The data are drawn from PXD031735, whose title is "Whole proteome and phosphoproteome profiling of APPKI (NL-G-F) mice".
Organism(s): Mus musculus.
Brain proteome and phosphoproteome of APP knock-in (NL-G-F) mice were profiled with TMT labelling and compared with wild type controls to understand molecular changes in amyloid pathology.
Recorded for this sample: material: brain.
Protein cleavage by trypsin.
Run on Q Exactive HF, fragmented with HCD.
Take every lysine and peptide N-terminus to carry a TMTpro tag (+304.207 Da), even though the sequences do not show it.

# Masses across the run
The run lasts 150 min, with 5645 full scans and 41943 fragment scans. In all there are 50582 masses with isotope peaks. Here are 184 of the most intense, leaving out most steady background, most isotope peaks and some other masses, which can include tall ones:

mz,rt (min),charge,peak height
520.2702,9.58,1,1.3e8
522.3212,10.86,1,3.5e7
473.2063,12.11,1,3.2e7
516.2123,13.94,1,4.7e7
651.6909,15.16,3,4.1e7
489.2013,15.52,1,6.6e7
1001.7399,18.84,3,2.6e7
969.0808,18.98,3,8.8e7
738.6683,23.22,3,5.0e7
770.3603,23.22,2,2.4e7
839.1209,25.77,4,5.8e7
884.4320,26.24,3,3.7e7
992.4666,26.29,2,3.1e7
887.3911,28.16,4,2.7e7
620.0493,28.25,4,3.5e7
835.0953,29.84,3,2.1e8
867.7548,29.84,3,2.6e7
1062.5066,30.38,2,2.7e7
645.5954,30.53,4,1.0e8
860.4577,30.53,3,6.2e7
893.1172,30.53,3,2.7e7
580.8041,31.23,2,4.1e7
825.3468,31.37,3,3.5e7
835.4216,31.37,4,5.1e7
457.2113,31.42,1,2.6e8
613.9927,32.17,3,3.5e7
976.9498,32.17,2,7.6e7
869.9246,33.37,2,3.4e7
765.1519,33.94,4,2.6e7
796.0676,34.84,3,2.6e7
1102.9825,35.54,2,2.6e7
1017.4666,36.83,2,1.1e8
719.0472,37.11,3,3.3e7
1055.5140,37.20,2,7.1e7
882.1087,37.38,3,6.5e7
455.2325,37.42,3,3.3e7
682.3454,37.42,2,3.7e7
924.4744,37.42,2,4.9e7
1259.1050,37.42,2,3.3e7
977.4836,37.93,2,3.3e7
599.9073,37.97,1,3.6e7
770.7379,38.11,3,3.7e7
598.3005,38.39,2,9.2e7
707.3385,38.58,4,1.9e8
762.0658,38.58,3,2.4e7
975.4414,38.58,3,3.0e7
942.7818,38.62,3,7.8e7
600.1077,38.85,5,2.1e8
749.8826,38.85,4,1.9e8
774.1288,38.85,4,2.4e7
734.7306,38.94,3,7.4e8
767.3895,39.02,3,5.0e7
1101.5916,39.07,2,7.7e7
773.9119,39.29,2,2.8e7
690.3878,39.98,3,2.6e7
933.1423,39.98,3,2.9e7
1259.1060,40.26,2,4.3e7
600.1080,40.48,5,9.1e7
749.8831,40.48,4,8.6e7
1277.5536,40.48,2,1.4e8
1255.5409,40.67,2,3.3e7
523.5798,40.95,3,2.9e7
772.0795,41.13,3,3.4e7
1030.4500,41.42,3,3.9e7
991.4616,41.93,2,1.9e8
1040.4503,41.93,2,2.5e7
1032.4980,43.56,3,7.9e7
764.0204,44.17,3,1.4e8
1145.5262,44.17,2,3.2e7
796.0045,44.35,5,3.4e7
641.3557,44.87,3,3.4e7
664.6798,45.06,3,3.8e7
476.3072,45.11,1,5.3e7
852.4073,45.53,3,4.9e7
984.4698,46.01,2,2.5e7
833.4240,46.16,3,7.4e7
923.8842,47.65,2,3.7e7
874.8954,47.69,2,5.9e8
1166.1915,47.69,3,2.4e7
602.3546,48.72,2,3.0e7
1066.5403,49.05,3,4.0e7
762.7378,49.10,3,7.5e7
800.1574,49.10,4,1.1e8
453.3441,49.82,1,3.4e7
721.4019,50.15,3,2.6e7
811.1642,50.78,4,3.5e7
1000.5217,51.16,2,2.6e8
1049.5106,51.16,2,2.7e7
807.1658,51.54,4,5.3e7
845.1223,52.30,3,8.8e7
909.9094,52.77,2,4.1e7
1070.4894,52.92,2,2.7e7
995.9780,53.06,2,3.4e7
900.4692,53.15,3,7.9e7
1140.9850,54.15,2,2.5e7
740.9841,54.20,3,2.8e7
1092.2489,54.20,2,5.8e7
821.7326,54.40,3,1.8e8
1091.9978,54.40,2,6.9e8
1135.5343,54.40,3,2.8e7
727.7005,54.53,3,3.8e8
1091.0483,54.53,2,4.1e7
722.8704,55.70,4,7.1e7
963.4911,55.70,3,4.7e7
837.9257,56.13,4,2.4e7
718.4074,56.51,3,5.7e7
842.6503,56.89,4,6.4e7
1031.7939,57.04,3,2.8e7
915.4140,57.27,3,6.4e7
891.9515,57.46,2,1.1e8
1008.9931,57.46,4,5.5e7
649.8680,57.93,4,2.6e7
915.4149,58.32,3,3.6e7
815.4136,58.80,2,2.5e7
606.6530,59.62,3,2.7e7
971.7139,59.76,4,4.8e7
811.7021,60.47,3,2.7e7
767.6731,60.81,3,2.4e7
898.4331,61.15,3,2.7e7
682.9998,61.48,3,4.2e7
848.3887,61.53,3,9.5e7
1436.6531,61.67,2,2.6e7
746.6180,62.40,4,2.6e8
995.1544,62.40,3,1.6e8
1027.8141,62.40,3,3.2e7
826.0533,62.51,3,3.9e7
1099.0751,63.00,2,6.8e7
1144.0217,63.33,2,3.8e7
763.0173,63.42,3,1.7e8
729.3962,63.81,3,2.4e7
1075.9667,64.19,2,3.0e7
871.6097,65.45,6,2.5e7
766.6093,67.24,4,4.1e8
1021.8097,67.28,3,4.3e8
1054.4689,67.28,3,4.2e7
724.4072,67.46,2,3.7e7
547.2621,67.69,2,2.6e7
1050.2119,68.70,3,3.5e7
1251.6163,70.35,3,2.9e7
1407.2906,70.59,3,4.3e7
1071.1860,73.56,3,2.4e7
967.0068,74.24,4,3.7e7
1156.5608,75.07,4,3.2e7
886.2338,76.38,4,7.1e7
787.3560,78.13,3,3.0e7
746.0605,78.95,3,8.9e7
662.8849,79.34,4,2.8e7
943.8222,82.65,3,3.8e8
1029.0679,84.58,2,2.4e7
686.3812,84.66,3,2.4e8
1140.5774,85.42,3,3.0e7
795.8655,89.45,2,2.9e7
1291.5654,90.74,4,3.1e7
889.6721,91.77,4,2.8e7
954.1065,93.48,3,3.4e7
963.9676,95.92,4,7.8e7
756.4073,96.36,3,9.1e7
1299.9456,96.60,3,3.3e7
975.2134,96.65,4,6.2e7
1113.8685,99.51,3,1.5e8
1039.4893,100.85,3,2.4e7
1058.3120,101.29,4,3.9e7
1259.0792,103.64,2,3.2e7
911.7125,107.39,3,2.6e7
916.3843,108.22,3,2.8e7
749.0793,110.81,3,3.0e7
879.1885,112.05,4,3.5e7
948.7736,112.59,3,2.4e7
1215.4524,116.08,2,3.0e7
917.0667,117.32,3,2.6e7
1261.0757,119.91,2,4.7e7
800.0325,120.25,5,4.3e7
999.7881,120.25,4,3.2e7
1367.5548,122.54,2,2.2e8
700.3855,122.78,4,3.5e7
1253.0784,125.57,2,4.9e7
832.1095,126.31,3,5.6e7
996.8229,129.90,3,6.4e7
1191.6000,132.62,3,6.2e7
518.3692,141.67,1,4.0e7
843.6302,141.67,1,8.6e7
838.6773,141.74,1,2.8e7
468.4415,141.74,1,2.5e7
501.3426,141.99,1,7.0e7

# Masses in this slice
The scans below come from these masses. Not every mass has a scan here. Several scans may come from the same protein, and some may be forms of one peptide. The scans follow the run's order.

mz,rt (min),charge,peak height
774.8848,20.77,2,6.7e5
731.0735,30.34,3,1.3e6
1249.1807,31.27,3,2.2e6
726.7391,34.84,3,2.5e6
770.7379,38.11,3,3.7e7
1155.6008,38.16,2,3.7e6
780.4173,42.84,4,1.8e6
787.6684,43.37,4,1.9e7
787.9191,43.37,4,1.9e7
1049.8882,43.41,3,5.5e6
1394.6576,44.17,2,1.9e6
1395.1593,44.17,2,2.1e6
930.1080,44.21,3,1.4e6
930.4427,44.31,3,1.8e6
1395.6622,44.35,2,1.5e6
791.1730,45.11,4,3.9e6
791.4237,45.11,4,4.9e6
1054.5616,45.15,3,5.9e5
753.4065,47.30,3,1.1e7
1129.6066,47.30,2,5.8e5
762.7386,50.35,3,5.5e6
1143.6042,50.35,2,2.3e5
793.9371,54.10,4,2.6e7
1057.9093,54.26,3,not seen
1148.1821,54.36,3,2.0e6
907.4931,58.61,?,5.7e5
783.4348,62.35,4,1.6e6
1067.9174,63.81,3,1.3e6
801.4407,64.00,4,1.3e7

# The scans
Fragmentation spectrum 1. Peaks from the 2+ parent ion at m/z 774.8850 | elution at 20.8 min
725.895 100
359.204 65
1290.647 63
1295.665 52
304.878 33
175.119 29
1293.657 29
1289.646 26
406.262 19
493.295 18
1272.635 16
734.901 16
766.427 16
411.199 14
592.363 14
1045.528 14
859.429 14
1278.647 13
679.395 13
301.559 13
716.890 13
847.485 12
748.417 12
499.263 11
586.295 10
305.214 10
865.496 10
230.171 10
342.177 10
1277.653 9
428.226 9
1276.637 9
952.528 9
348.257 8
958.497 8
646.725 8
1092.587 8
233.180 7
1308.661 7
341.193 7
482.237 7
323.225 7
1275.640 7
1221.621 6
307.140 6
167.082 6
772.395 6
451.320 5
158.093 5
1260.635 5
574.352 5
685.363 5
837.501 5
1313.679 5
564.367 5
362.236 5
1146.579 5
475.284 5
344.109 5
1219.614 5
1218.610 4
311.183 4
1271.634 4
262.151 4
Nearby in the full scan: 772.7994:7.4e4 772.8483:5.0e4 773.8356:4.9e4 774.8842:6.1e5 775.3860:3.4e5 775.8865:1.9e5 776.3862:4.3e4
Labelled peaks: y1 175.119; y2 262.151; y3 359.204; b1 406.262; b2 493.295; b3 592.363; b4 679.395; b5 766.427; b6 865.496; b7 952.528; y1-NH3 158.093; y3-H2O 341.193; y3-NH3 342.177; y4-H3PO4 428.226; y5-H3PO4 499.263; y6-H3PO4 586.295; y7-H3PO4 685.363; y8-H3PO4 772.395; y9-H3PO4 859.429; y10-H3PO4 958.497; y11-H3PO4 1045.528; b2-H2O 475.284; b3-H2O 574.352; b5-H2O 748.417; b6-H2O 847.485; b9-H3PO4 1092.587; a3 564.367; a6 837.501; parent-H3PO4²⁺ 725.895; whole tag 305.214
Leading candidate: TSVSSVSAS(+79.97)PSR
Estimated probability: 99%
Source protein: Neurofilament heavy polypeptide (Nefh, P19246)

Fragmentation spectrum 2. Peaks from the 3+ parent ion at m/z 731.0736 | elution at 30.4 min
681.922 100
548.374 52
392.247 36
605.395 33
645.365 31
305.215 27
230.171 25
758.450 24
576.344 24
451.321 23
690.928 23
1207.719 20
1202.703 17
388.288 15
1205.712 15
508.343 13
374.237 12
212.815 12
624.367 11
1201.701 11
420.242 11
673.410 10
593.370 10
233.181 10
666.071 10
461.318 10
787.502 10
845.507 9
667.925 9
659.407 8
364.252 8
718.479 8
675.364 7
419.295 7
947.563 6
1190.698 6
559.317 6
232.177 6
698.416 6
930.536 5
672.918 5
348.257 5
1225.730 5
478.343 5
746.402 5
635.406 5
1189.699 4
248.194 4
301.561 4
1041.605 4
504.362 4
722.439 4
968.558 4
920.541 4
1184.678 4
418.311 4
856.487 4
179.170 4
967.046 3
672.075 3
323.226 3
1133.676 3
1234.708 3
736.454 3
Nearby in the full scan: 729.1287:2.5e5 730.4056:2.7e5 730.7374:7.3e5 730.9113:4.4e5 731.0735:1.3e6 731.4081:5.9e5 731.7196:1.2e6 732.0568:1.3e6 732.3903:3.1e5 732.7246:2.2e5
Labelled peaks: y1 451.321; y2 548.374; y5 845.507; b1 392.247; b4 675.364; b5 746.402; y3-H2O 659.407; b7-H3PO4²⁺ 624.367; a1 364.252; whole tag 305.215
Leading candidate: SPGEAKS(+79.97)PAEPK with an M+1 precursor
Estimated probability: 99%
Source protein: Neurofilament heavy polypeptide (Nefh, P19246)

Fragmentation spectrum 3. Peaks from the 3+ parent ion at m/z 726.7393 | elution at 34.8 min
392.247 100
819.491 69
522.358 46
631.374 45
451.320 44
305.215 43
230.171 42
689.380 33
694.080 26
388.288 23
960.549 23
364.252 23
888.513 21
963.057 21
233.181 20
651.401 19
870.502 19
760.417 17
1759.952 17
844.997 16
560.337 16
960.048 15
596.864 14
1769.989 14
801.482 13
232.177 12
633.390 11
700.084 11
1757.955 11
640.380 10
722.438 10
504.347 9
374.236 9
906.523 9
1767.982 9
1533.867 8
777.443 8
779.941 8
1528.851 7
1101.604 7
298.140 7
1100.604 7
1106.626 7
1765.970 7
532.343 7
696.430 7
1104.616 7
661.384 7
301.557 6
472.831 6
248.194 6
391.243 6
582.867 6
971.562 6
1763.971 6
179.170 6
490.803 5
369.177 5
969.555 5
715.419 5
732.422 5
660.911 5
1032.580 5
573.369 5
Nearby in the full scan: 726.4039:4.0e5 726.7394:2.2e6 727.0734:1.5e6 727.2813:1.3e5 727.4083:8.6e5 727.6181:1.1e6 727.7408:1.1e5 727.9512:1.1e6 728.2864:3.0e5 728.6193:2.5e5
Labelled peaks: y1 451.320; y2 522.358; y3 651.401; y4 722.438; y5 819.491; b1 392.247; b3 560.337; b4 689.380; b5 760.417; b6²⁺ 596.864; y2-H2O 504.347; y3-H2O 633.390; y5-H2O 801.482; y6-H3PO4 888.513; y7-H3PO4²⁺ 660.911; y8-H3PO4²⁺ 696.430; y11-H3PO4²⁺ 844.997; b7-H3PO4²⁺ 631.374; b9-H3PO4²⁺ 715.419; b10-H3PO4²⁺ 779.941; a1 364.252; a3 532.343; a4 661.384; a5 732.422; parent-H3PO4³⁺ 694.080; int PAE 298.140; int PAEA 369.177; whole tag 305.215
Leading candidate: SPAEAKS(+79.97)PAEAK
Estimated probability: 99%
Source protein: Neurofilament heavy polypeptide (Nefh, P19246)

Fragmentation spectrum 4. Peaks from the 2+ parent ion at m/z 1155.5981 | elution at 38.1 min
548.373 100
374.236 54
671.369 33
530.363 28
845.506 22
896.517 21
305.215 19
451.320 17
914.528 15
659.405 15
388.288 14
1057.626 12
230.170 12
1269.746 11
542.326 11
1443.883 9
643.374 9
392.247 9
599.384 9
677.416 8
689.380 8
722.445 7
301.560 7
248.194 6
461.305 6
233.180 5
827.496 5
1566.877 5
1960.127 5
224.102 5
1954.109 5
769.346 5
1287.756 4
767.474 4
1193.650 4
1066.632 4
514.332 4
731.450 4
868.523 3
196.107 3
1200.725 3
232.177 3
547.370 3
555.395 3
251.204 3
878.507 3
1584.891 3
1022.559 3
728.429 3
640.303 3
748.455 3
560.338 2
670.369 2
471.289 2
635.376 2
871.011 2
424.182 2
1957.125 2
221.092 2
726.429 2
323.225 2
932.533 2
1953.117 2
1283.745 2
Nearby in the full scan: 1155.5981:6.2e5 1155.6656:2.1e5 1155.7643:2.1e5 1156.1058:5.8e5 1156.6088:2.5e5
Labelled peaks: y1 451.320; y2 548.373; y3 677.416; y4 748.455; y5 845.506; b3 640.303; b4 769.346; y2-H2O 530.363; y3-H2O 659.405; y5-H2O 827.496; y6-H3PO4 914.528; y8-H3PO4 1443.883; y8-H3PO4²⁺ 722.445; y11-H3PO4²⁺ 871.011; b2-H3PO4 471.289; b3-H3PO4 542.326; b4-H3PO4 671.369; b6-H3PO4 1200.725; whole tag 305.215
Leading candidate: S(+79.97)PAEPKS(+79.97)PAEPK
Estimated probability: 99%
Source protein: Neurofilament heavy polypeptide (Nefh, P19246)

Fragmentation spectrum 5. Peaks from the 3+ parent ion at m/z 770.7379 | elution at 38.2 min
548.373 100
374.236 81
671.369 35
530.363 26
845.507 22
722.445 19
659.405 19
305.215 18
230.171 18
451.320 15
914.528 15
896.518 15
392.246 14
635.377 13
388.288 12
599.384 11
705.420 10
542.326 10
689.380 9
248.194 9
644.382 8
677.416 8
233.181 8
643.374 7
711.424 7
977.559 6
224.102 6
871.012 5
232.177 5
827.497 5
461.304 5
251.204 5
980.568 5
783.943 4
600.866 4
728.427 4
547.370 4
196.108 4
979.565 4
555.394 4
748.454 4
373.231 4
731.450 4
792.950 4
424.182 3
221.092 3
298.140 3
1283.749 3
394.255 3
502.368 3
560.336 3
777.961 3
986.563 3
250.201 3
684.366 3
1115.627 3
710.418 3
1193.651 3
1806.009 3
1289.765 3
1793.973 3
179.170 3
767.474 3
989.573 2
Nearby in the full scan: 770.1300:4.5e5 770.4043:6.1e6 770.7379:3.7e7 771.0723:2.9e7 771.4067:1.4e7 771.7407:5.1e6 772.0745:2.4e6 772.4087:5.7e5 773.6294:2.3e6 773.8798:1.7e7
The same neutral mass as scan 4, at another charge and at about the same time. The peaks in common include scan 4's y1, y2, y3, y4 and y5.
Labelled peaks: y1 451.320; y2 548.373; y3 677.416; y4 748.454; y5 845.507; y2-H2O 530.363; y3-H2O 659.405; y5-H2O 827.497; y6-H3PO4 914.528; y8-H3PO4²⁺ 722.445; y11-H3PO4²⁺ 871.012; b3-H3PO4 542.326; b4-H3PO4 671.369; b6-H3PO4²⁺ 600.866; b7-H3PO4²⁺ 684.366; int PAE 298.140; whole tag 305.215
Leading candidate: S(+79.97)PAEPKS(+79.97)PAEPK
Estimated probability: 99%
Source protein: Neurofilament heavy polypeptide (Nefh, P19246)

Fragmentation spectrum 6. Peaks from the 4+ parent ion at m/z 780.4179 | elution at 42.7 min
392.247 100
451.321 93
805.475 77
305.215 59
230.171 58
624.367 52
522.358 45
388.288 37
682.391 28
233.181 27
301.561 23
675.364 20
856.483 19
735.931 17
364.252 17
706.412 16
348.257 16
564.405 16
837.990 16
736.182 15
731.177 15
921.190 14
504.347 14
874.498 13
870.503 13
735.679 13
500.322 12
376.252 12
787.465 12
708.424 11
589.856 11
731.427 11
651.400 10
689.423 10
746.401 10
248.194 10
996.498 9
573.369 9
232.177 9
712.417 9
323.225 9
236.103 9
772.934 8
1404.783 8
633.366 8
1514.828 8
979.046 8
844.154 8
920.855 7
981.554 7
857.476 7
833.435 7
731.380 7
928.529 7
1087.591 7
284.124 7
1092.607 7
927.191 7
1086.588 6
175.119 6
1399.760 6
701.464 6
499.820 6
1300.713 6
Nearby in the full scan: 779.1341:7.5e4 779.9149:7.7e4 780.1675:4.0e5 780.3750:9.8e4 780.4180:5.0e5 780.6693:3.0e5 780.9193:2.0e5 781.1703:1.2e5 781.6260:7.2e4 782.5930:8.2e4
Labelled peaks: y1 451.321; y2 522.358; y3 651.400; y4 708.424; y5 805.475; y7 1404.783; b1 392.247; b4 675.364; b5 746.401; b6²⁺ 589.856; y2-H2O 504.347; y5-H2O 787.465; y6-H3PO4 874.498; y8-H3PO4²⁺ 689.423; y11-H3PO4²⁺ 837.990; b7-H3PO4²⁺ 624.367; b10-H3PO4²⁺ 772.934; a1 364.252; int PGE 284.124; whole tag 305.215
Leading candidate: SPGEAKS(+79.97)PAEAKS(+79.97)PGEAK with an M+1 precursor
Estimated probability: 99%
Source protein: Neurofilament heavy polypeptide (Nefh, P19246)

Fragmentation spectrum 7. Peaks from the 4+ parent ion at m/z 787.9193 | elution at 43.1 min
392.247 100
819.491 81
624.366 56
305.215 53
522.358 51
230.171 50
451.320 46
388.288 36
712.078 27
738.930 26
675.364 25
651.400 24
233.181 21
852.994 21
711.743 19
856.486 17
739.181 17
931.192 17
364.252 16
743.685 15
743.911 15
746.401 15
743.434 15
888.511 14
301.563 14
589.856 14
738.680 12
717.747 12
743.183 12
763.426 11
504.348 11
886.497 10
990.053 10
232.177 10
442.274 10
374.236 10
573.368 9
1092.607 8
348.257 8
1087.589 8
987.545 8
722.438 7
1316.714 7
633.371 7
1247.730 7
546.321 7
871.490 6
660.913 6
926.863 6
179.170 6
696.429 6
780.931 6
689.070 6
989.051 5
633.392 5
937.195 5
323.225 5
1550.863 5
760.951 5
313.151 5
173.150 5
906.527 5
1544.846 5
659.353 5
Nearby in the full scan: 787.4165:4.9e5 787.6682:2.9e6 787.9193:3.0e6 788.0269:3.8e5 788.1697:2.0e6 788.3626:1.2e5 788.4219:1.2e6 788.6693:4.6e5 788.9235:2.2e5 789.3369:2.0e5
Labelled peaks: y1 451.320; y2 522.358; y3 651.400; y4 722.438; y5 819.491; b1 392.247; b3 546.321; b4 675.364; b5 746.401; b6²⁺ 589.856; y2-H2O 504.348; y3-H2O 633.392; y6-H3PO4 888.511; y7-H3PO4²⁺ 660.913; y8-H3PO4²⁺ 696.429; y9-H3PO4²⁺ 760.951; y11-H3PO4²⁺ 852.994; b7-H3PO4 1247.730; b7-H3PO4²⁺ 624.366; b10-H3PO4²⁺ 780.931; a1 364.252; whole tag 305.215
Leading candidate: SPGEAKS(+79.97)PSEAKS(+79.97)PAEAK with an M+1 precursor
Estimated probability: 98%
Source protein: Neurofilament heavy polypeptide (Nefh, P19246)

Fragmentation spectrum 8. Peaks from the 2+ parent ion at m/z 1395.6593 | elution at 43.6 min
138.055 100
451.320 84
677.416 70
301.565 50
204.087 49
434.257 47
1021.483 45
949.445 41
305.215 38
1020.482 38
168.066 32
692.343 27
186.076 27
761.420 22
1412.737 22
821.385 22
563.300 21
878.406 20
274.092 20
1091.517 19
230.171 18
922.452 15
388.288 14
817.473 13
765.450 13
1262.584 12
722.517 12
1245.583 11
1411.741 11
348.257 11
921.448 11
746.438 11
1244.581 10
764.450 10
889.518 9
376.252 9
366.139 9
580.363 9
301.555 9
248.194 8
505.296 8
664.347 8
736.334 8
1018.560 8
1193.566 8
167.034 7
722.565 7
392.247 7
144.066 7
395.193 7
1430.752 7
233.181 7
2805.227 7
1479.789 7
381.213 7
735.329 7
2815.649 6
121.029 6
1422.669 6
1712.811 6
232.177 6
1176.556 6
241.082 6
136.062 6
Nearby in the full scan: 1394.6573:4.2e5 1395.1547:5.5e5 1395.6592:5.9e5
Labelled peaks: y1 451.320; y2 580.363; y3 677.416; y8 1244.581; b1 434.257; b2 563.300; b3 692.343; b4 821.385; b5 878.406; b6 949.445; b7 1020.482; b8 1091.517; y4-H3PO4 746.438; y5-H3PO4 817.473; y11-H3PO4 1411.741; a3 664.347; a6 921.448; int PPAE 395.193; whole tag 305.215; a6+i 922.452; b7+i 1021.483; y8+i 1245.583; y11-H3PO4+i 1412.737
Leading candidate: EEEEGAAATSPPAEEAAS(+79.97)PEK with an M+2 precursor
Estimated probability: 98%
Source protein: Neurofilament heavy polypeptide (Nefh, P19246)

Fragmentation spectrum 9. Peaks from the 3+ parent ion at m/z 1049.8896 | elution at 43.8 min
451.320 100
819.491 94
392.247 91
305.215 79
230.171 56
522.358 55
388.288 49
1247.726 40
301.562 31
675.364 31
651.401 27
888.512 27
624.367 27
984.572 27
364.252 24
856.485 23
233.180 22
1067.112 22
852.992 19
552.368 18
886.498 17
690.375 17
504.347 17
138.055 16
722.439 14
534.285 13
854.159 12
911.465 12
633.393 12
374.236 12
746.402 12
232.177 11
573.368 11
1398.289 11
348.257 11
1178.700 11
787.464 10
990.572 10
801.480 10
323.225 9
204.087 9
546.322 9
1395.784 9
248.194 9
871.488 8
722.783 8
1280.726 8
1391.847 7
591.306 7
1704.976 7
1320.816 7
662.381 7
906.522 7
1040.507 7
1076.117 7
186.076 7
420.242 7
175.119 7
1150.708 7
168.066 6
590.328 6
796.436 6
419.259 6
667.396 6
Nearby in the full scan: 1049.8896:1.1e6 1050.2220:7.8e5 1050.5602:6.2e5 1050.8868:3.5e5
Labelled peaks: y1 451.320; y2 522.358; y3 651.401; y4 722.439; y5 819.491; b1 392.247; b3 546.322; b4 675.364; b5 746.402; b6 1178.700; y2-H2O 504.347; y3-H2O 633.393; y5-H2O 801.480; y6-H3PO4 888.512; y7-H3PO4 1320.816; y8-H3PO4 1391.847; y11-H3PO4 1704.976; y11-H3PO4²⁺ 852.992; b7-H3PO4 1247.726; b7-H3PO4²⁺ 624.367; a1 364.252; a6 1150.708; int PGEAK 787.464; whole tag 305.215
Leading candidate: SPGEAKS(+79.97)PSEAKS(+79.97)PAEAK
Estimated probability: 98%
Source protein: Neurofilament heavy polypeptide (Nefh, P19246)

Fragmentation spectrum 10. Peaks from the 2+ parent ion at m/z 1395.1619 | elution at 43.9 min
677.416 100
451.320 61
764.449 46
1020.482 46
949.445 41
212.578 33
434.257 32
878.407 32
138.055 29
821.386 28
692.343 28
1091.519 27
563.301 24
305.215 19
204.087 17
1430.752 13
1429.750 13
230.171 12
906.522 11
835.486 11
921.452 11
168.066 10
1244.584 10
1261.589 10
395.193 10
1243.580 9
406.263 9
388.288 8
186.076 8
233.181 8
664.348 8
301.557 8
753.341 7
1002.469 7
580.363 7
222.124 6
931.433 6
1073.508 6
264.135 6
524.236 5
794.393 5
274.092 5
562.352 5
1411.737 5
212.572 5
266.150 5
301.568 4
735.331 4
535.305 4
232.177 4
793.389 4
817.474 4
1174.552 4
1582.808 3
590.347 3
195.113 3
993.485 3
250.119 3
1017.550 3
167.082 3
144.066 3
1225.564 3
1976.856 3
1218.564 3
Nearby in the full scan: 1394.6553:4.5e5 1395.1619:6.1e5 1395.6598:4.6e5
Labelled peaks: y1 451.320; y2 580.363; y3 677.416; y4 764.449; y5 835.486; y6 906.522; y11 1429.750; b1 434.257; b2 563.301; b3 692.343; b4 821.386; b5 878.407; b6 949.445; b7 1020.482; b8 1091.519; y2-H2O 562.352; y5-H2O 817.474; y7-H2O 1017.550; y11-H2O 1411.737; b6-H2O 931.433; b7-H2O 1002.469; b8-H2O 1073.508; b9-H2O 1174.552; b10-H3PO4 1261.589; a1 406.263; a2 535.305; a3 664.348; a4 793.389; a6 921.452; int PP 195.113; int PPA 266.150; int PPAE 395.193; int PPAEE 524.236; whole tag 305.215; a4+i 794.393; y11+i 1430.752
Leading candidate: EEEEGAAATS(+79.97)PPAEEAASPEK with an M+1 precursor
Estimated probability: 80%
Other contenders: EEEEGAAAT(+79.97)SPPAEEAASPEK with an M+1 precursor (15%)
Positional isomers that this scan does not fully resolve.
Source protein: Neurofilament heavy polypeptide (Nefh, P19246)

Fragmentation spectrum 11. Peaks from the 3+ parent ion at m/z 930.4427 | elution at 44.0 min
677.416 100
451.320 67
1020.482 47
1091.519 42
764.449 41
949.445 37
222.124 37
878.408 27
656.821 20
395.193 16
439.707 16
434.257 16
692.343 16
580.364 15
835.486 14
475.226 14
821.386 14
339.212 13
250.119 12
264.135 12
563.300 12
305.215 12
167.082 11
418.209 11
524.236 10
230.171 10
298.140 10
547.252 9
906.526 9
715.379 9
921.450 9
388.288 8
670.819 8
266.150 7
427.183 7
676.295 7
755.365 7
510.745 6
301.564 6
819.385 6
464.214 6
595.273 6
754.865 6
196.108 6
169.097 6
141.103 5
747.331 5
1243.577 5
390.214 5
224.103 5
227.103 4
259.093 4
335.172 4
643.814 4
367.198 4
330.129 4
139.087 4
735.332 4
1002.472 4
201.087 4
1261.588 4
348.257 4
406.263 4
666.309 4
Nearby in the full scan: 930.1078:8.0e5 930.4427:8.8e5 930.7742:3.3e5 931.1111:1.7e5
Labelled peaks: y1 451.320; y2 580.364; y3 677.416; y3²⁺ 339.212; y4 764.449; y5 835.486; y6 906.526; y11²⁺ 715.379; b1 434.257; b2 563.300; b3 692.343; b4 821.386; b5 878.408; b6 949.445; b7 1020.482; b8 1091.519; b7-H2O 1002.472; b10-H3PO4 1261.588; a1 406.263; a6 921.450; int PA-CO 141.103; int PA 169.097; int AE 201.087; int PE 227.103; int EE 259.093; int PPA 266.150; int PAE 298.140; int AEE 330.129; int PPAE 395.193; int PAEE 427.183; int PPAEE 524.236; int PPAEEA 595.273; whole tag 305.215
Leading candidate: EEEEGAAATS(+79.97)PPAEEAASPEK with an M+1 precursor
Estimated probability: 90%
Other contenders: EEEEGAAAT(+79.97)SPPAEEAASPEK with an M+1 precursor (5%)
Positional isomers that this scan does not fully resolve.
Source protein: Neurofilament heavy polypeptide (Nefh, P19246)

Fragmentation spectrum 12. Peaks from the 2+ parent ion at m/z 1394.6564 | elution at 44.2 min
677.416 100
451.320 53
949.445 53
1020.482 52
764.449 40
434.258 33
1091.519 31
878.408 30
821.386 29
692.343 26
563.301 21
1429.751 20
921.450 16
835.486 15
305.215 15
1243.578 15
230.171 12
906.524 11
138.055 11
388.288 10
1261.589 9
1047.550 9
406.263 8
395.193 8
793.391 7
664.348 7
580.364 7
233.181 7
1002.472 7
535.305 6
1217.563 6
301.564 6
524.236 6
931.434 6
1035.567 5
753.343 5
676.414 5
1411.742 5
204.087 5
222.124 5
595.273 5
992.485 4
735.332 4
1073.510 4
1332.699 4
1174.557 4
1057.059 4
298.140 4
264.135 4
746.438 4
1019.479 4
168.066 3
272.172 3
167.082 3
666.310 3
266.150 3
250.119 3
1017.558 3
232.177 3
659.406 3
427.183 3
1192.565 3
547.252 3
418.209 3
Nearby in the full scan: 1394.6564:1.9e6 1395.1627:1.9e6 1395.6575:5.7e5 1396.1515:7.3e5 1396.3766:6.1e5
Labelled peaks: y1 451.320; y2 580.364; y3 677.416; y4 764.449; y5 835.486; y6 906.524; y7 1035.567; y10 1332.699; y11 1429.751; b1 434.258; b2 563.301; b3 692.343; b4 821.386; b5 878.408; b6 949.445; b7 1020.482; b8 1091.519; b9 1192.565; y3-H2O 659.406; y4-H2O 746.438; y7-H2O 1017.558; y11-H2O 1411.742; b6-H2O 931.434; b7-H2O 1002.472; b8-H2O 1073.510; b9-H2O 1174.557; b10-H3PO4 1261.589; a1 406.263; a2 535.305; a3 664.348; a4 793.391; a6 921.450; a7 992.485; int PPA 266.150; int PAE 298.140; int PPAE 395.193; int PAEE 427.183; int PPAEE 524.236; int PPAEEA 595.273; whole tag 305.215
Leading candidate: EEEEGAAATS(+79.97)PPAEEAASPEK
Estimated probability: 98%
Source protein: Neurofilament heavy polypeptide (Nefh, P19246)

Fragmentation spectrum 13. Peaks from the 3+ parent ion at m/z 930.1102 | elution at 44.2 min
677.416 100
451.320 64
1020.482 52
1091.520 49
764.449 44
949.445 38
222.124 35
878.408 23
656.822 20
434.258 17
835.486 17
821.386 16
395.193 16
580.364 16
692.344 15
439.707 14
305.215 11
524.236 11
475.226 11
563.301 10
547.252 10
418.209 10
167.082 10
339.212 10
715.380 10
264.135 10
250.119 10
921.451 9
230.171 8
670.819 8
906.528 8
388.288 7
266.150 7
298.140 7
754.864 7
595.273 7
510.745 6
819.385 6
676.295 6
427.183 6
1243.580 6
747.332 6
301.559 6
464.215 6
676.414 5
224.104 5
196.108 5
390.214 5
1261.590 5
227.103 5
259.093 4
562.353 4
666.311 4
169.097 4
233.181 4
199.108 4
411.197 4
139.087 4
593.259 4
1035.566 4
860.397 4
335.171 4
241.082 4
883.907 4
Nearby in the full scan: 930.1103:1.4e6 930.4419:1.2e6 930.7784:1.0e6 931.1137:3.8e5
The same neutral mass as scan 12, in a different charge state and at about the same time. Shared peaks include that scan's b8, y1, y2, y3, y4, y5, y6 and y7.
Labelled peaks: y1 451.320; y2 580.364; y3 677.416; y3²⁺ 339.212; y4 764.449; y5 835.486; y6 906.528; y7 1035.566; y11²⁺ 715.380; b1 434.258; b2 563.301; b3 692.344; b4 821.386; b5 878.408; b6 949.445; b7 1020.482; b8 1091.520; y2-H2O 562.353; b5-H2O 860.397; b10-H3PO4 1261.590; a6 921.451; int PA 169.097; int PE-CO 199.108; int PE 227.103; int EE-H2O 241.082; int EE 259.093; int PPA 266.150; int PAE 298.140; int PPAE 395.193; int PAEE 427.183; int PPAEE 524.236; int PPAEEA 595.273; whole tag 305.215
Leading candidate: EEEEGAAATS(+79.97)PPAEEAASPEK
Estimated probability: 90%
Other contenders: EEEEGAAAT(+79.97)SPPAEEAASPEK (5%)
Positional isomers that this scan does not fully resolve.
Source protein: Neurofilament heavy polypeptide (Nefh, P19246)

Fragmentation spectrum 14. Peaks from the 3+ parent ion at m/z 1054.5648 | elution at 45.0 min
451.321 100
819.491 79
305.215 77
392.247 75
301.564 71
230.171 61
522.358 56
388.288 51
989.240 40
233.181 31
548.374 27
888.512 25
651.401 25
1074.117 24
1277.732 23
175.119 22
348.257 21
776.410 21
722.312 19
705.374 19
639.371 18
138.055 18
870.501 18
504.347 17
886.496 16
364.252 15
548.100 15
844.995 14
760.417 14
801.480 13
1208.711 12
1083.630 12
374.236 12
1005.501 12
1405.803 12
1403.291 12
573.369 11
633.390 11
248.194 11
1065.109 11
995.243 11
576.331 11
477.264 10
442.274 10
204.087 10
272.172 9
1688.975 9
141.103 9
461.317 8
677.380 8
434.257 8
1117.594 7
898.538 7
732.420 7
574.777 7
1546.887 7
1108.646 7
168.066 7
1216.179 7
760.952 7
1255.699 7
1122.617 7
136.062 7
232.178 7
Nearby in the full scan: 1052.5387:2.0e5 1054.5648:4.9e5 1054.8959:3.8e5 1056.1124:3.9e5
Against scan 3, this peptide measures about 983.48 Da heavier. Recurring here: that scan's b1, y1, y2, y3 and y5.
Labelled peaks: y1 451.321; y2 522.358; y3 651.401; y5 819.491; b1 392.247; b3 576.331; b4 705.374; b5 776.410; b6 1208.711; y2-H2O 504.347; y3-H2O 633.390; y5-H2O 801.480; y6-H3PO4 888.512; y9-H3PO4²⁺ 760.952; y11-H3PO4 1688.975; y11-H3PO4²⁺ 844.995; b7-H3PO4 1277.732; b7-H3PO4²⁺ 639.371; a1 364.252; a4 677.380; whole tag 305.215
Leading candidate: SPSEAKS(+79.97)PAEAKS(+79.97)PAEAK
Estimated probability: 99%
Source protein: Neurofilament heavy polypeptide (Nefh, P19246)

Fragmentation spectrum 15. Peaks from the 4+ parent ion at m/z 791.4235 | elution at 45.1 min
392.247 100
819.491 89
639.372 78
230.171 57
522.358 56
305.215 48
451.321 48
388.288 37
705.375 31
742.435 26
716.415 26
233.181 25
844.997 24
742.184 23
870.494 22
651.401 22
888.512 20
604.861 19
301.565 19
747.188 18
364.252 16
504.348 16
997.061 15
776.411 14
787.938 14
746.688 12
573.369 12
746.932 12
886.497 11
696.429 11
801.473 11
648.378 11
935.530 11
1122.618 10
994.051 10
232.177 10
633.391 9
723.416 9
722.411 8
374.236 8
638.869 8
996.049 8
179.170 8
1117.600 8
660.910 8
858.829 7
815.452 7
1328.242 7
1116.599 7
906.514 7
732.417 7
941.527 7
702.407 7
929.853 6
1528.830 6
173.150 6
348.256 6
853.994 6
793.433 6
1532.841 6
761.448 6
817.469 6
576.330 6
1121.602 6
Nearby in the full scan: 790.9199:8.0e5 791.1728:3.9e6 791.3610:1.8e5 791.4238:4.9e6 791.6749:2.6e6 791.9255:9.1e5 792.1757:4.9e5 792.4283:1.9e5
Labelled peaks: y1 451.321; y2 522.358; y3 651.401; y5 819.491; b1 392.247; b3 576.330; b4 705.375; b5 776.411; b6²⁺ 604.861; y2-H2O 504.348; y3-H2O 633.391; y5-H2O 801.473; y6-H3PO4 888.512; y7-H3PO4²⁺ 660.910; y8-H3PO4²⁺ 696.429; y11-H3PO4²⁺ 844.997; b7-H3PO4²⁺ 639.372; b9-H3PO4²⁺ 723.416; b10-H3PO4²⁺ 787.938; a1 364.252; int PSEAK 817.469; whole tag 305.215
Leading candidate: SPSEAKS(+79.97)PAEAKS(+79.97)PAEAK with an M+1 precursor
Estimated probability: 98%
Source protein: Neurofilament heavy polypeptide (Nefh, P19246)

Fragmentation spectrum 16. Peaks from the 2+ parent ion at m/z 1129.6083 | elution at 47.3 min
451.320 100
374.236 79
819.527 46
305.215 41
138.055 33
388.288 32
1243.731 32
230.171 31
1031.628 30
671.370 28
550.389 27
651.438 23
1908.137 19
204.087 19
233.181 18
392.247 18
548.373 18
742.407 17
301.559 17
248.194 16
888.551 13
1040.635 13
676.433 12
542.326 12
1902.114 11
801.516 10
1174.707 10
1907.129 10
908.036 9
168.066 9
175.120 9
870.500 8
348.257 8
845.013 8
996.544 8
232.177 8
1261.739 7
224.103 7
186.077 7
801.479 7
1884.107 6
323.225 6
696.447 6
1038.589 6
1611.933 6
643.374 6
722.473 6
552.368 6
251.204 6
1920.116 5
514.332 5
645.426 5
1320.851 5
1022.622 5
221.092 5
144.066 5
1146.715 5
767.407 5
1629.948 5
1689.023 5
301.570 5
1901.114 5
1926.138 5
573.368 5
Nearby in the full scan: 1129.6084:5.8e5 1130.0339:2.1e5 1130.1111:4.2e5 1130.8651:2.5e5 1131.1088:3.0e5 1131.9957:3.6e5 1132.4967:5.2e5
Labelled peaks: y1 451.320; y2 550.389; y3 651.438; y4 722.473; y5 819.527; y5-H2O 801.516; y6-H3PO4 888.551; y7-H3PO4 1320.851; y8-H3PO4²⁺ 696.447; y11-H3PO4 1689.023; y11-H3PO4²⁺ 845.013; b3-H3PO4 542.326; b4-H3PO4 671.370; b5-H3PO4 742.407; b6-H3PO4 1174.707; int PAEAK 801.479; whole tag 305.215
Leading candidate: S(+79.97)PAEAKS(+79.97)PATVK
Estimated probability: 99%
Source protein: Neurofilament heavy polypeptide (Nefh, P19246)

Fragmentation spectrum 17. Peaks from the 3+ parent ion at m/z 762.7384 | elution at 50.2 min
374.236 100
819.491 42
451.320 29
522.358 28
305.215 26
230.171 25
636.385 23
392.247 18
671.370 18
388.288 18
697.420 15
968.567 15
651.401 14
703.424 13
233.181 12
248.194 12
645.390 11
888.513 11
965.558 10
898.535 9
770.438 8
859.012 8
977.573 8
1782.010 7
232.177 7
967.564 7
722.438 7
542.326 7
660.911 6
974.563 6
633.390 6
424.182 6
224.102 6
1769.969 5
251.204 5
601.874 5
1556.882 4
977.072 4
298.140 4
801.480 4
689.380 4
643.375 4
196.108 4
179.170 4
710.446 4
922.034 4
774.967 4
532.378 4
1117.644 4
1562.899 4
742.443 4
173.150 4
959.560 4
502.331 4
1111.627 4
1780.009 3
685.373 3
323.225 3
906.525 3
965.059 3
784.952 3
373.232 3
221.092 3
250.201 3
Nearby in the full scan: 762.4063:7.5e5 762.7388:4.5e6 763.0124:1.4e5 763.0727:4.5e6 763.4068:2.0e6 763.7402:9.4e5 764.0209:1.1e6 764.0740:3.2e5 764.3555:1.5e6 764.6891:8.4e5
Labelled peaks: y1 451.320; y2 522.358; y3 651.401; y4 722.438; y5 819.491; y3-H2O 633.390; y5-H2O 801.480; y6-H3PO4 888.513; y7-H3PO4²⁺ 660.911; y8-H3PO4²⁺ 710.446; y9-H3PO4²⁺ 774.967; y11-H3PO4²⁺ 859.012; b3-H3PO4 542.326; b4-H3PO4 671.370; b5-H3PO4 770.438; b6-H3PO4²⁺ 601.874; b7-H3PO4²⁺ 685.373; int PAE 298.140; whole tag 305.215
Leading candidate: S(+79.97)PAEVKS(+79.97)PAEAK
Estimated probability: 99%
Source protein: Neurofilament heavy polypeptide (Nefh, P19246)

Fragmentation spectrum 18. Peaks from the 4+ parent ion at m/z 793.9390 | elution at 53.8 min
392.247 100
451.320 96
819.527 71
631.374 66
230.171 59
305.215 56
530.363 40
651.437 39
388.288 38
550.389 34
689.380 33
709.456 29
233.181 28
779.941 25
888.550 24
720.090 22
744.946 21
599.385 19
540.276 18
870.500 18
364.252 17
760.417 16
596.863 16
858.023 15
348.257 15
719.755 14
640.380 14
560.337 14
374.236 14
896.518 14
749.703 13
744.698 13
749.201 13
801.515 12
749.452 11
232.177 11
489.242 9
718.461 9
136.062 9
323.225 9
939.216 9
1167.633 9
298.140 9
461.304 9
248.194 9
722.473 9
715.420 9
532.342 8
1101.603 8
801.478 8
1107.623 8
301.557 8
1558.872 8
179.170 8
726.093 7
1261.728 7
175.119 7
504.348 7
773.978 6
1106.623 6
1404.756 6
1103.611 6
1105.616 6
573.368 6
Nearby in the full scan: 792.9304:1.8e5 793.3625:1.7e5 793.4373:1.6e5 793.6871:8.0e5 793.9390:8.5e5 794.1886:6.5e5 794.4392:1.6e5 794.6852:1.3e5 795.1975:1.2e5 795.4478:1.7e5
Labelled peaks: y1 451.320; y2 550.389; y3 651.437; y4 722.473; y5 819.527; b1 392.247; b3 560.337; b4 689.380; b5 760.417; b6²⁺ 596.863; y5-H2O 801.515; y6-H3PO4 888.550; y8-H3PO4²⁺ 709.456; y9-H3PO4²⁺ 773.978; y11-H3PO4²⁺ 858.023; b7-H3PO4²⁺ 631.374; b9-H3PO4²⁺ 715.420; b10-H3PO4 1558.872; b10-H3PO4²⁺ 779.941; a1 364.252; a2 461.304; a3 532.342; int PAE 298.140; int AK 504.348; int PK 530.363; int PAEAK 801.478; whole tag 305.215
Leading candidate: SPAEAKS(+79.97)PAEPKS(+79.97)PATVK with an M+1 precursor
Estimated probability: 98%
Source protein: Neurofilament heavy polypeptide (Nefh, P19246)

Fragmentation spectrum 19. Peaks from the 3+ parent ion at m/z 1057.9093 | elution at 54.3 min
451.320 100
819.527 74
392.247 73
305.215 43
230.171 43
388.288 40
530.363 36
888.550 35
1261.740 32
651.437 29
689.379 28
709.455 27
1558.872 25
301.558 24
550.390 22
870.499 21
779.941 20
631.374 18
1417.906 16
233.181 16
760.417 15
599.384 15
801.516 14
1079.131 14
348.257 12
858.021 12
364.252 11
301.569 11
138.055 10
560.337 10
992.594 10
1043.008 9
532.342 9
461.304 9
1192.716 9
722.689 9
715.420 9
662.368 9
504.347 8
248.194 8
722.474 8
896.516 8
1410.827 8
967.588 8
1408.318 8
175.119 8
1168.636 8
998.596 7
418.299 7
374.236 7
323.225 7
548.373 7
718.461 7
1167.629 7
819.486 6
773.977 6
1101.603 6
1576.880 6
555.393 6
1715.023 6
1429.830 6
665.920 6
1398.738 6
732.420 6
Labelled peaks: y1 451.320; y2 550.390; y3 651.437; y4 722.474; y5 819.527; b1 392.247; b3 560.337; b4 689.379; b5 760.417; b6 1192.716; y5-H2O 801.516; y6-H3PO4 888.550; y8-H3PO4 1417.906; y8-H3PO4²⁺ 709.455; y9-H3PO4²⁺ 773.977; y11-H3PO4 1715.023; y11-H3PO4²⁺ 858.021; b7-H3PO4 1261.740; b7-H3PO4²⁺ 631.374; b9-H3PO4 1429.830; b9-H3PO4²⁺ 715.420; b10-H3PO4 1558.872; b10-H3PO4²⁺ 779.941; a1 364.252; a2 461.304; a3 532.342; a5 732.420; int AK 504.347; int PK 530.363; whole tag 305.215
Leading candidate: SPAEAKS(+79.97)PAEPKS(+79.97)PATVK
Estimated probability: 99%
Source protein: Neurofilament heavy polypeptide (Nefh, P19246)

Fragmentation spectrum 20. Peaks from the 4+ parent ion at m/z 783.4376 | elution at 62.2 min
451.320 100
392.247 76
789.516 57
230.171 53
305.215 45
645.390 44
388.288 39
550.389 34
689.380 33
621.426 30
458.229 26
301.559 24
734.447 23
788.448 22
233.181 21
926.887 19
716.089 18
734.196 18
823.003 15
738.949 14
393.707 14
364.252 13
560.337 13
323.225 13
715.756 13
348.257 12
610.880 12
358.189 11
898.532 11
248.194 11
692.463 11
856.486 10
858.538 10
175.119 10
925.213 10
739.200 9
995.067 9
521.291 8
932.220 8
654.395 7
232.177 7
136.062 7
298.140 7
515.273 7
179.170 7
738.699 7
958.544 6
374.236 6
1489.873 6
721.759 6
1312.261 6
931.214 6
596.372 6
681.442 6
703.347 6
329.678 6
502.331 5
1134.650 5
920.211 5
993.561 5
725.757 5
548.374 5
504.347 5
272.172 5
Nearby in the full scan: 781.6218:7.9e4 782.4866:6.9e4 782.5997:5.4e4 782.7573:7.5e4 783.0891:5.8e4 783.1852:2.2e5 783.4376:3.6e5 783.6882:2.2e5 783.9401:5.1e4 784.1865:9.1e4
Labelled peaks: y1 451.320; y2 550.389; y3 621.426; y4 692.463; y5 789.516; b1 392.247; b3 560.337; b4 689.380; b5 788.448; b6²⁺ 610.880; y6-H3PO4 858.538; y8-H3PO4²⁺ 681.442; y11-H3PO4²⁺ 823.003; b7-H3PO4²⁺ 645.390; a1 364.252; int PAE 298.140; int AK 504.347; whole tag 305.215
Leading candidate: SPAEVKS(+79.97)PGEAKS(+79.97)PAAVK with an M+1 precursor
Estimated probability: 99%
Source protein: Neurofilament heavy polypeptide (Nefh, P19246)

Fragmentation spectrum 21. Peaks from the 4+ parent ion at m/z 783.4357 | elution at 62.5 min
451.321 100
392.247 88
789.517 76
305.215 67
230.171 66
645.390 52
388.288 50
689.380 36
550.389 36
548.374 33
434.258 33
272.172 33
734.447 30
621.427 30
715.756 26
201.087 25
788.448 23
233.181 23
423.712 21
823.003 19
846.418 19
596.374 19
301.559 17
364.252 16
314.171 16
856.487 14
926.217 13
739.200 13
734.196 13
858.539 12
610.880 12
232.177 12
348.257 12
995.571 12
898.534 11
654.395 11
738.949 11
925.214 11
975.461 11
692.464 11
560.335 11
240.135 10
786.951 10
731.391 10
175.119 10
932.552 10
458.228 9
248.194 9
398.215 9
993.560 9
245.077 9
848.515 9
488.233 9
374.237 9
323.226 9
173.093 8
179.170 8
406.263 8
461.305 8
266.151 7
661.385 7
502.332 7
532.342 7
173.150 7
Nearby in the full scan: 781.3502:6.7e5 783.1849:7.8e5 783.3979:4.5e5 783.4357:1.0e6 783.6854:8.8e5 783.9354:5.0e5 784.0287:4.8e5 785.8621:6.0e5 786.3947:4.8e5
Labelled peaks: y1 451.321; y2 550.389; y3 621.427; y4 692.464; y5 789.517; b1 392.247; b3 560.335; b4 689.380; b5 788.448; b6²⁺ 610.880; y6-H3PO4 858.539; y11-H3PO4²⁺ 823.003; b7-H3PO4²⁺ 645.390; b10-H3PO4²⁺ 786.951; a1 364.252; a2 461.305; a3 532.342; a4 661.385; int AE-CO 173.093; int AE 201.087; int PAA 240.135; whole tag 305.215
Leading candidate: SPAEVKS(+79.97)PGEAKS(+79.97)PAAVK with an M+1 precursor
Estimated probability: 99%
Source protein: Neurofilament heavy polypeptide (Nefh, P19246)

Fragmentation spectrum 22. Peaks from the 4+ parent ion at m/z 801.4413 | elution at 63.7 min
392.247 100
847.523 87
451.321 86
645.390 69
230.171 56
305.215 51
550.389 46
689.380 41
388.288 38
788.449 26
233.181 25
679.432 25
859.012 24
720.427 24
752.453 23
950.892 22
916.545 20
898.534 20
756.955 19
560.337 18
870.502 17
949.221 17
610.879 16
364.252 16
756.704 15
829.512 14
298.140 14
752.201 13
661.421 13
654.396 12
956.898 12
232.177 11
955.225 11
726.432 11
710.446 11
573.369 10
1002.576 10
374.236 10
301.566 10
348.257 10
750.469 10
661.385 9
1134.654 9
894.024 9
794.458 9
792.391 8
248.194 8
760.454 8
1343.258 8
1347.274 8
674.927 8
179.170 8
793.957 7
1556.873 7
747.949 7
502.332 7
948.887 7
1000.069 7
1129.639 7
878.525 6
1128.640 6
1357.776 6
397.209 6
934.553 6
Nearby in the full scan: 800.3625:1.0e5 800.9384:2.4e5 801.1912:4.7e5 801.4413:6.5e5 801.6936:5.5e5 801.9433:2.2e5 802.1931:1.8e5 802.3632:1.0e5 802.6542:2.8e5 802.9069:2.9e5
Labelled peaks: y1 451.321; y2 550.389; y3 679.432; y4 750.469; y5 847.523; b1 392.247; b3 560.337; b4 689.380; b5 788.449; b6²⁺ 610.879; y3-H2O 661.421; y5-H2O 829.512; y6-H3PO4 916.545; y7-H3PO4²⁺ 674.927; y8-H3PO4²⁺ 710.446; y11-H3PO4²⁺ 859.012; b7-H3PO4²⁺ 645.390; b10-H3PO4²⁺ 793.957; a1 364.252; a4 661.385; a5 760.454; int PAE 298.140; int PAEV 397.209; whole tag 305.215; b10-H3PO4²⁺+i 794.458
Leading candidate: SPAEVKS(+79.97)PAEAKS(+79.97)PAEVK with an M+1 precursor
Estimated probability: 95%
Source protein: Neurofilament heavy polypeptide (Nefh, P19246)

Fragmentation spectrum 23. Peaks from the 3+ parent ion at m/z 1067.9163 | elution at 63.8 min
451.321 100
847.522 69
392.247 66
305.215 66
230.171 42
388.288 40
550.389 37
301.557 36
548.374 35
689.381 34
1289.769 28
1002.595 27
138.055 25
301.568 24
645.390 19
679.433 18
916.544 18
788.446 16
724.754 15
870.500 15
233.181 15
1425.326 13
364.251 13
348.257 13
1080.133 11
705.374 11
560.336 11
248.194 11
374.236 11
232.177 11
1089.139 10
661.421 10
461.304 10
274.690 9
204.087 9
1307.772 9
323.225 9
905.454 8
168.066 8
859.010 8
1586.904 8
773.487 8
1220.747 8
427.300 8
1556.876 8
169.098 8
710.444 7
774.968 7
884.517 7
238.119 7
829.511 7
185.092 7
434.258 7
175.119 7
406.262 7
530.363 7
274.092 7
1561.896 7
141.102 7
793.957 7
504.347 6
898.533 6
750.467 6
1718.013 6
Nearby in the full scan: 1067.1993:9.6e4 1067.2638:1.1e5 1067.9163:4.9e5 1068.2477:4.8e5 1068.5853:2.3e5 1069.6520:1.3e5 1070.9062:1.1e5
Labelled peaks: y1 451.321; y2 550.389; y3 679.433; y4 750.467; y5 847.522; b1 392.247; b3 560.336; b4 689.381; b5 788.446; b6 1220.747; y3-H2O 661.421; y5-H2O 829.511; y6-H3PO4 916.544; y8-H3PO4²⁺ 710.444; y9-H3PO4²⁺ 774.968; y11-H3PO4²⁺ 859.010; b7-H3PO4 1289.769; b7-H3PO4²⁺ 645.390; b10-H3PO4 1586.904; b10-H3PO4²⁺ 793.957; a1 364.251; a2 461.304; int PA-CO 141.102; int PA 169.098; int AK 504.347; whole tag 305.215
Leading candidate: SPAEVKS(+79.97)PAEAKS(+79.97)PAEVK
Estimated probability: 99%
Source protein: Neurofilament heavy polypeptide (Nefh, P19246)

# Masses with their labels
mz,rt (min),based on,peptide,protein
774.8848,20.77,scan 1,TSVSSVSAS(+79.97)PSR,Nefh
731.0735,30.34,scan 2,SPGEAKS(+79.97)PAEPK with an M+1 precursor,Nefh
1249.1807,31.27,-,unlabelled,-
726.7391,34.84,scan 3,SPAEAKS(+79.97)PAEAK,Nefh
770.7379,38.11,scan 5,S(+79.97)PAEPKS(+79.97)PAEPK,Nefh
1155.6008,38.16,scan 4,S(+79.97)PAEPKS(+79.97)PAEPK,Nefh
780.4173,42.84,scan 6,SPGEAKS(+79.97)PAEAKS(+79.97)PGEAK with an M+1 precursor,Nefh
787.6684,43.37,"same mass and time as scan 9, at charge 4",SPGEAKS(+79.97)PSEAKS(+79.97)PAEAK,Nefh
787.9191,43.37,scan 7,SPGEAKS(+79.97)PSEAKS(+79.97)PAEAK with an M+1 precursor,Nefh
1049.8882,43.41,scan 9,SPGEAKS(+79.97)PSEAKS(+79.97)PAEAK,Nefh
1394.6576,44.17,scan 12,EEEEGAAATS(+79.97)PPAEEAASPEK,Nefh
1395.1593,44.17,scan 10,EEEEGAAATS(+79.97)PPAEEAASPEK with an M+1 precursor (site uncertain),Nefh
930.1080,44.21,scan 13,EEEEGAAATS(+79.97)PPAEEAASPEK (site uncertain),Nefh
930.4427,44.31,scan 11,EEEEGAAATS(+79.97)PPAEEAASPEK with an M+1 precursor (site uncertain),Nefh
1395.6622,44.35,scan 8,EEEEGAAATSPPAEEAAS(+79.97)PEK with an M+2 precursor,Nefh
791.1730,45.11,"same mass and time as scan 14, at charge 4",SPSEAKS(+79.97)PAEAKS(+79.97)PAEAK,Nefh
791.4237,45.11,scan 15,SPSEAKS(+79.97)PAEAKS(+79.97)PAEAK with an M+1 precursor,Nefh
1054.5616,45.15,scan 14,SPSEAKS(+79.97)PAEAKS(+79.97)PAEAK,Nefh
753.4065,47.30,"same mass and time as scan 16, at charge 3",S(+79.97)PAEAKS(+79.97)PATVK,Nefh
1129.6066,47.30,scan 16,S(+79.97)PAEAKS(+79.97)PATVK,Nefh
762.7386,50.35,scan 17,S(+79.97)PAEVKS(+79.97)PAEAK,Nefh
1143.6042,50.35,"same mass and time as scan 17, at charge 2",S(+79.97)PAEVKS(+79.97)PAEAK,Nefh
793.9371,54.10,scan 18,SPAEAKS(+79.97)PAEPKS(+79.97)PATVK with an M+1 precursor,Nefh
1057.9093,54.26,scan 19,SPAEAKS(+79.97)PAEPKS(+79.97)PATVK,Nefh
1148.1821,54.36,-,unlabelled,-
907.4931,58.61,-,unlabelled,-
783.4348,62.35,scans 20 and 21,SPAEVKS(+79.97)PGEAKS(+79.97)PAAVK with an M+1 precursor,Nefh
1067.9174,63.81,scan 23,SPAEVKS(+79.97)PAEAKS(+79.97)PAEVK,Nefh
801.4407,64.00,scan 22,SPAEVKS(+79.97)PAEAKS(+79.97)PAEVK with an M+1 precursor,Nefh

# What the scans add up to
- Scans 1, 2, 3, 4, 5, 6, 7, 8, 9, 10, 11, 12, 13, 14, 15, 16, 17, 18, 19, 20, 21, 22 and 23: 13 peptides of Neurofilament heavy polypeptide (Nefh, P19246). These scans cover residues 53-64, 491-511, 529-546, 553-612, 631-642 and 697-726 of its 1090 residues.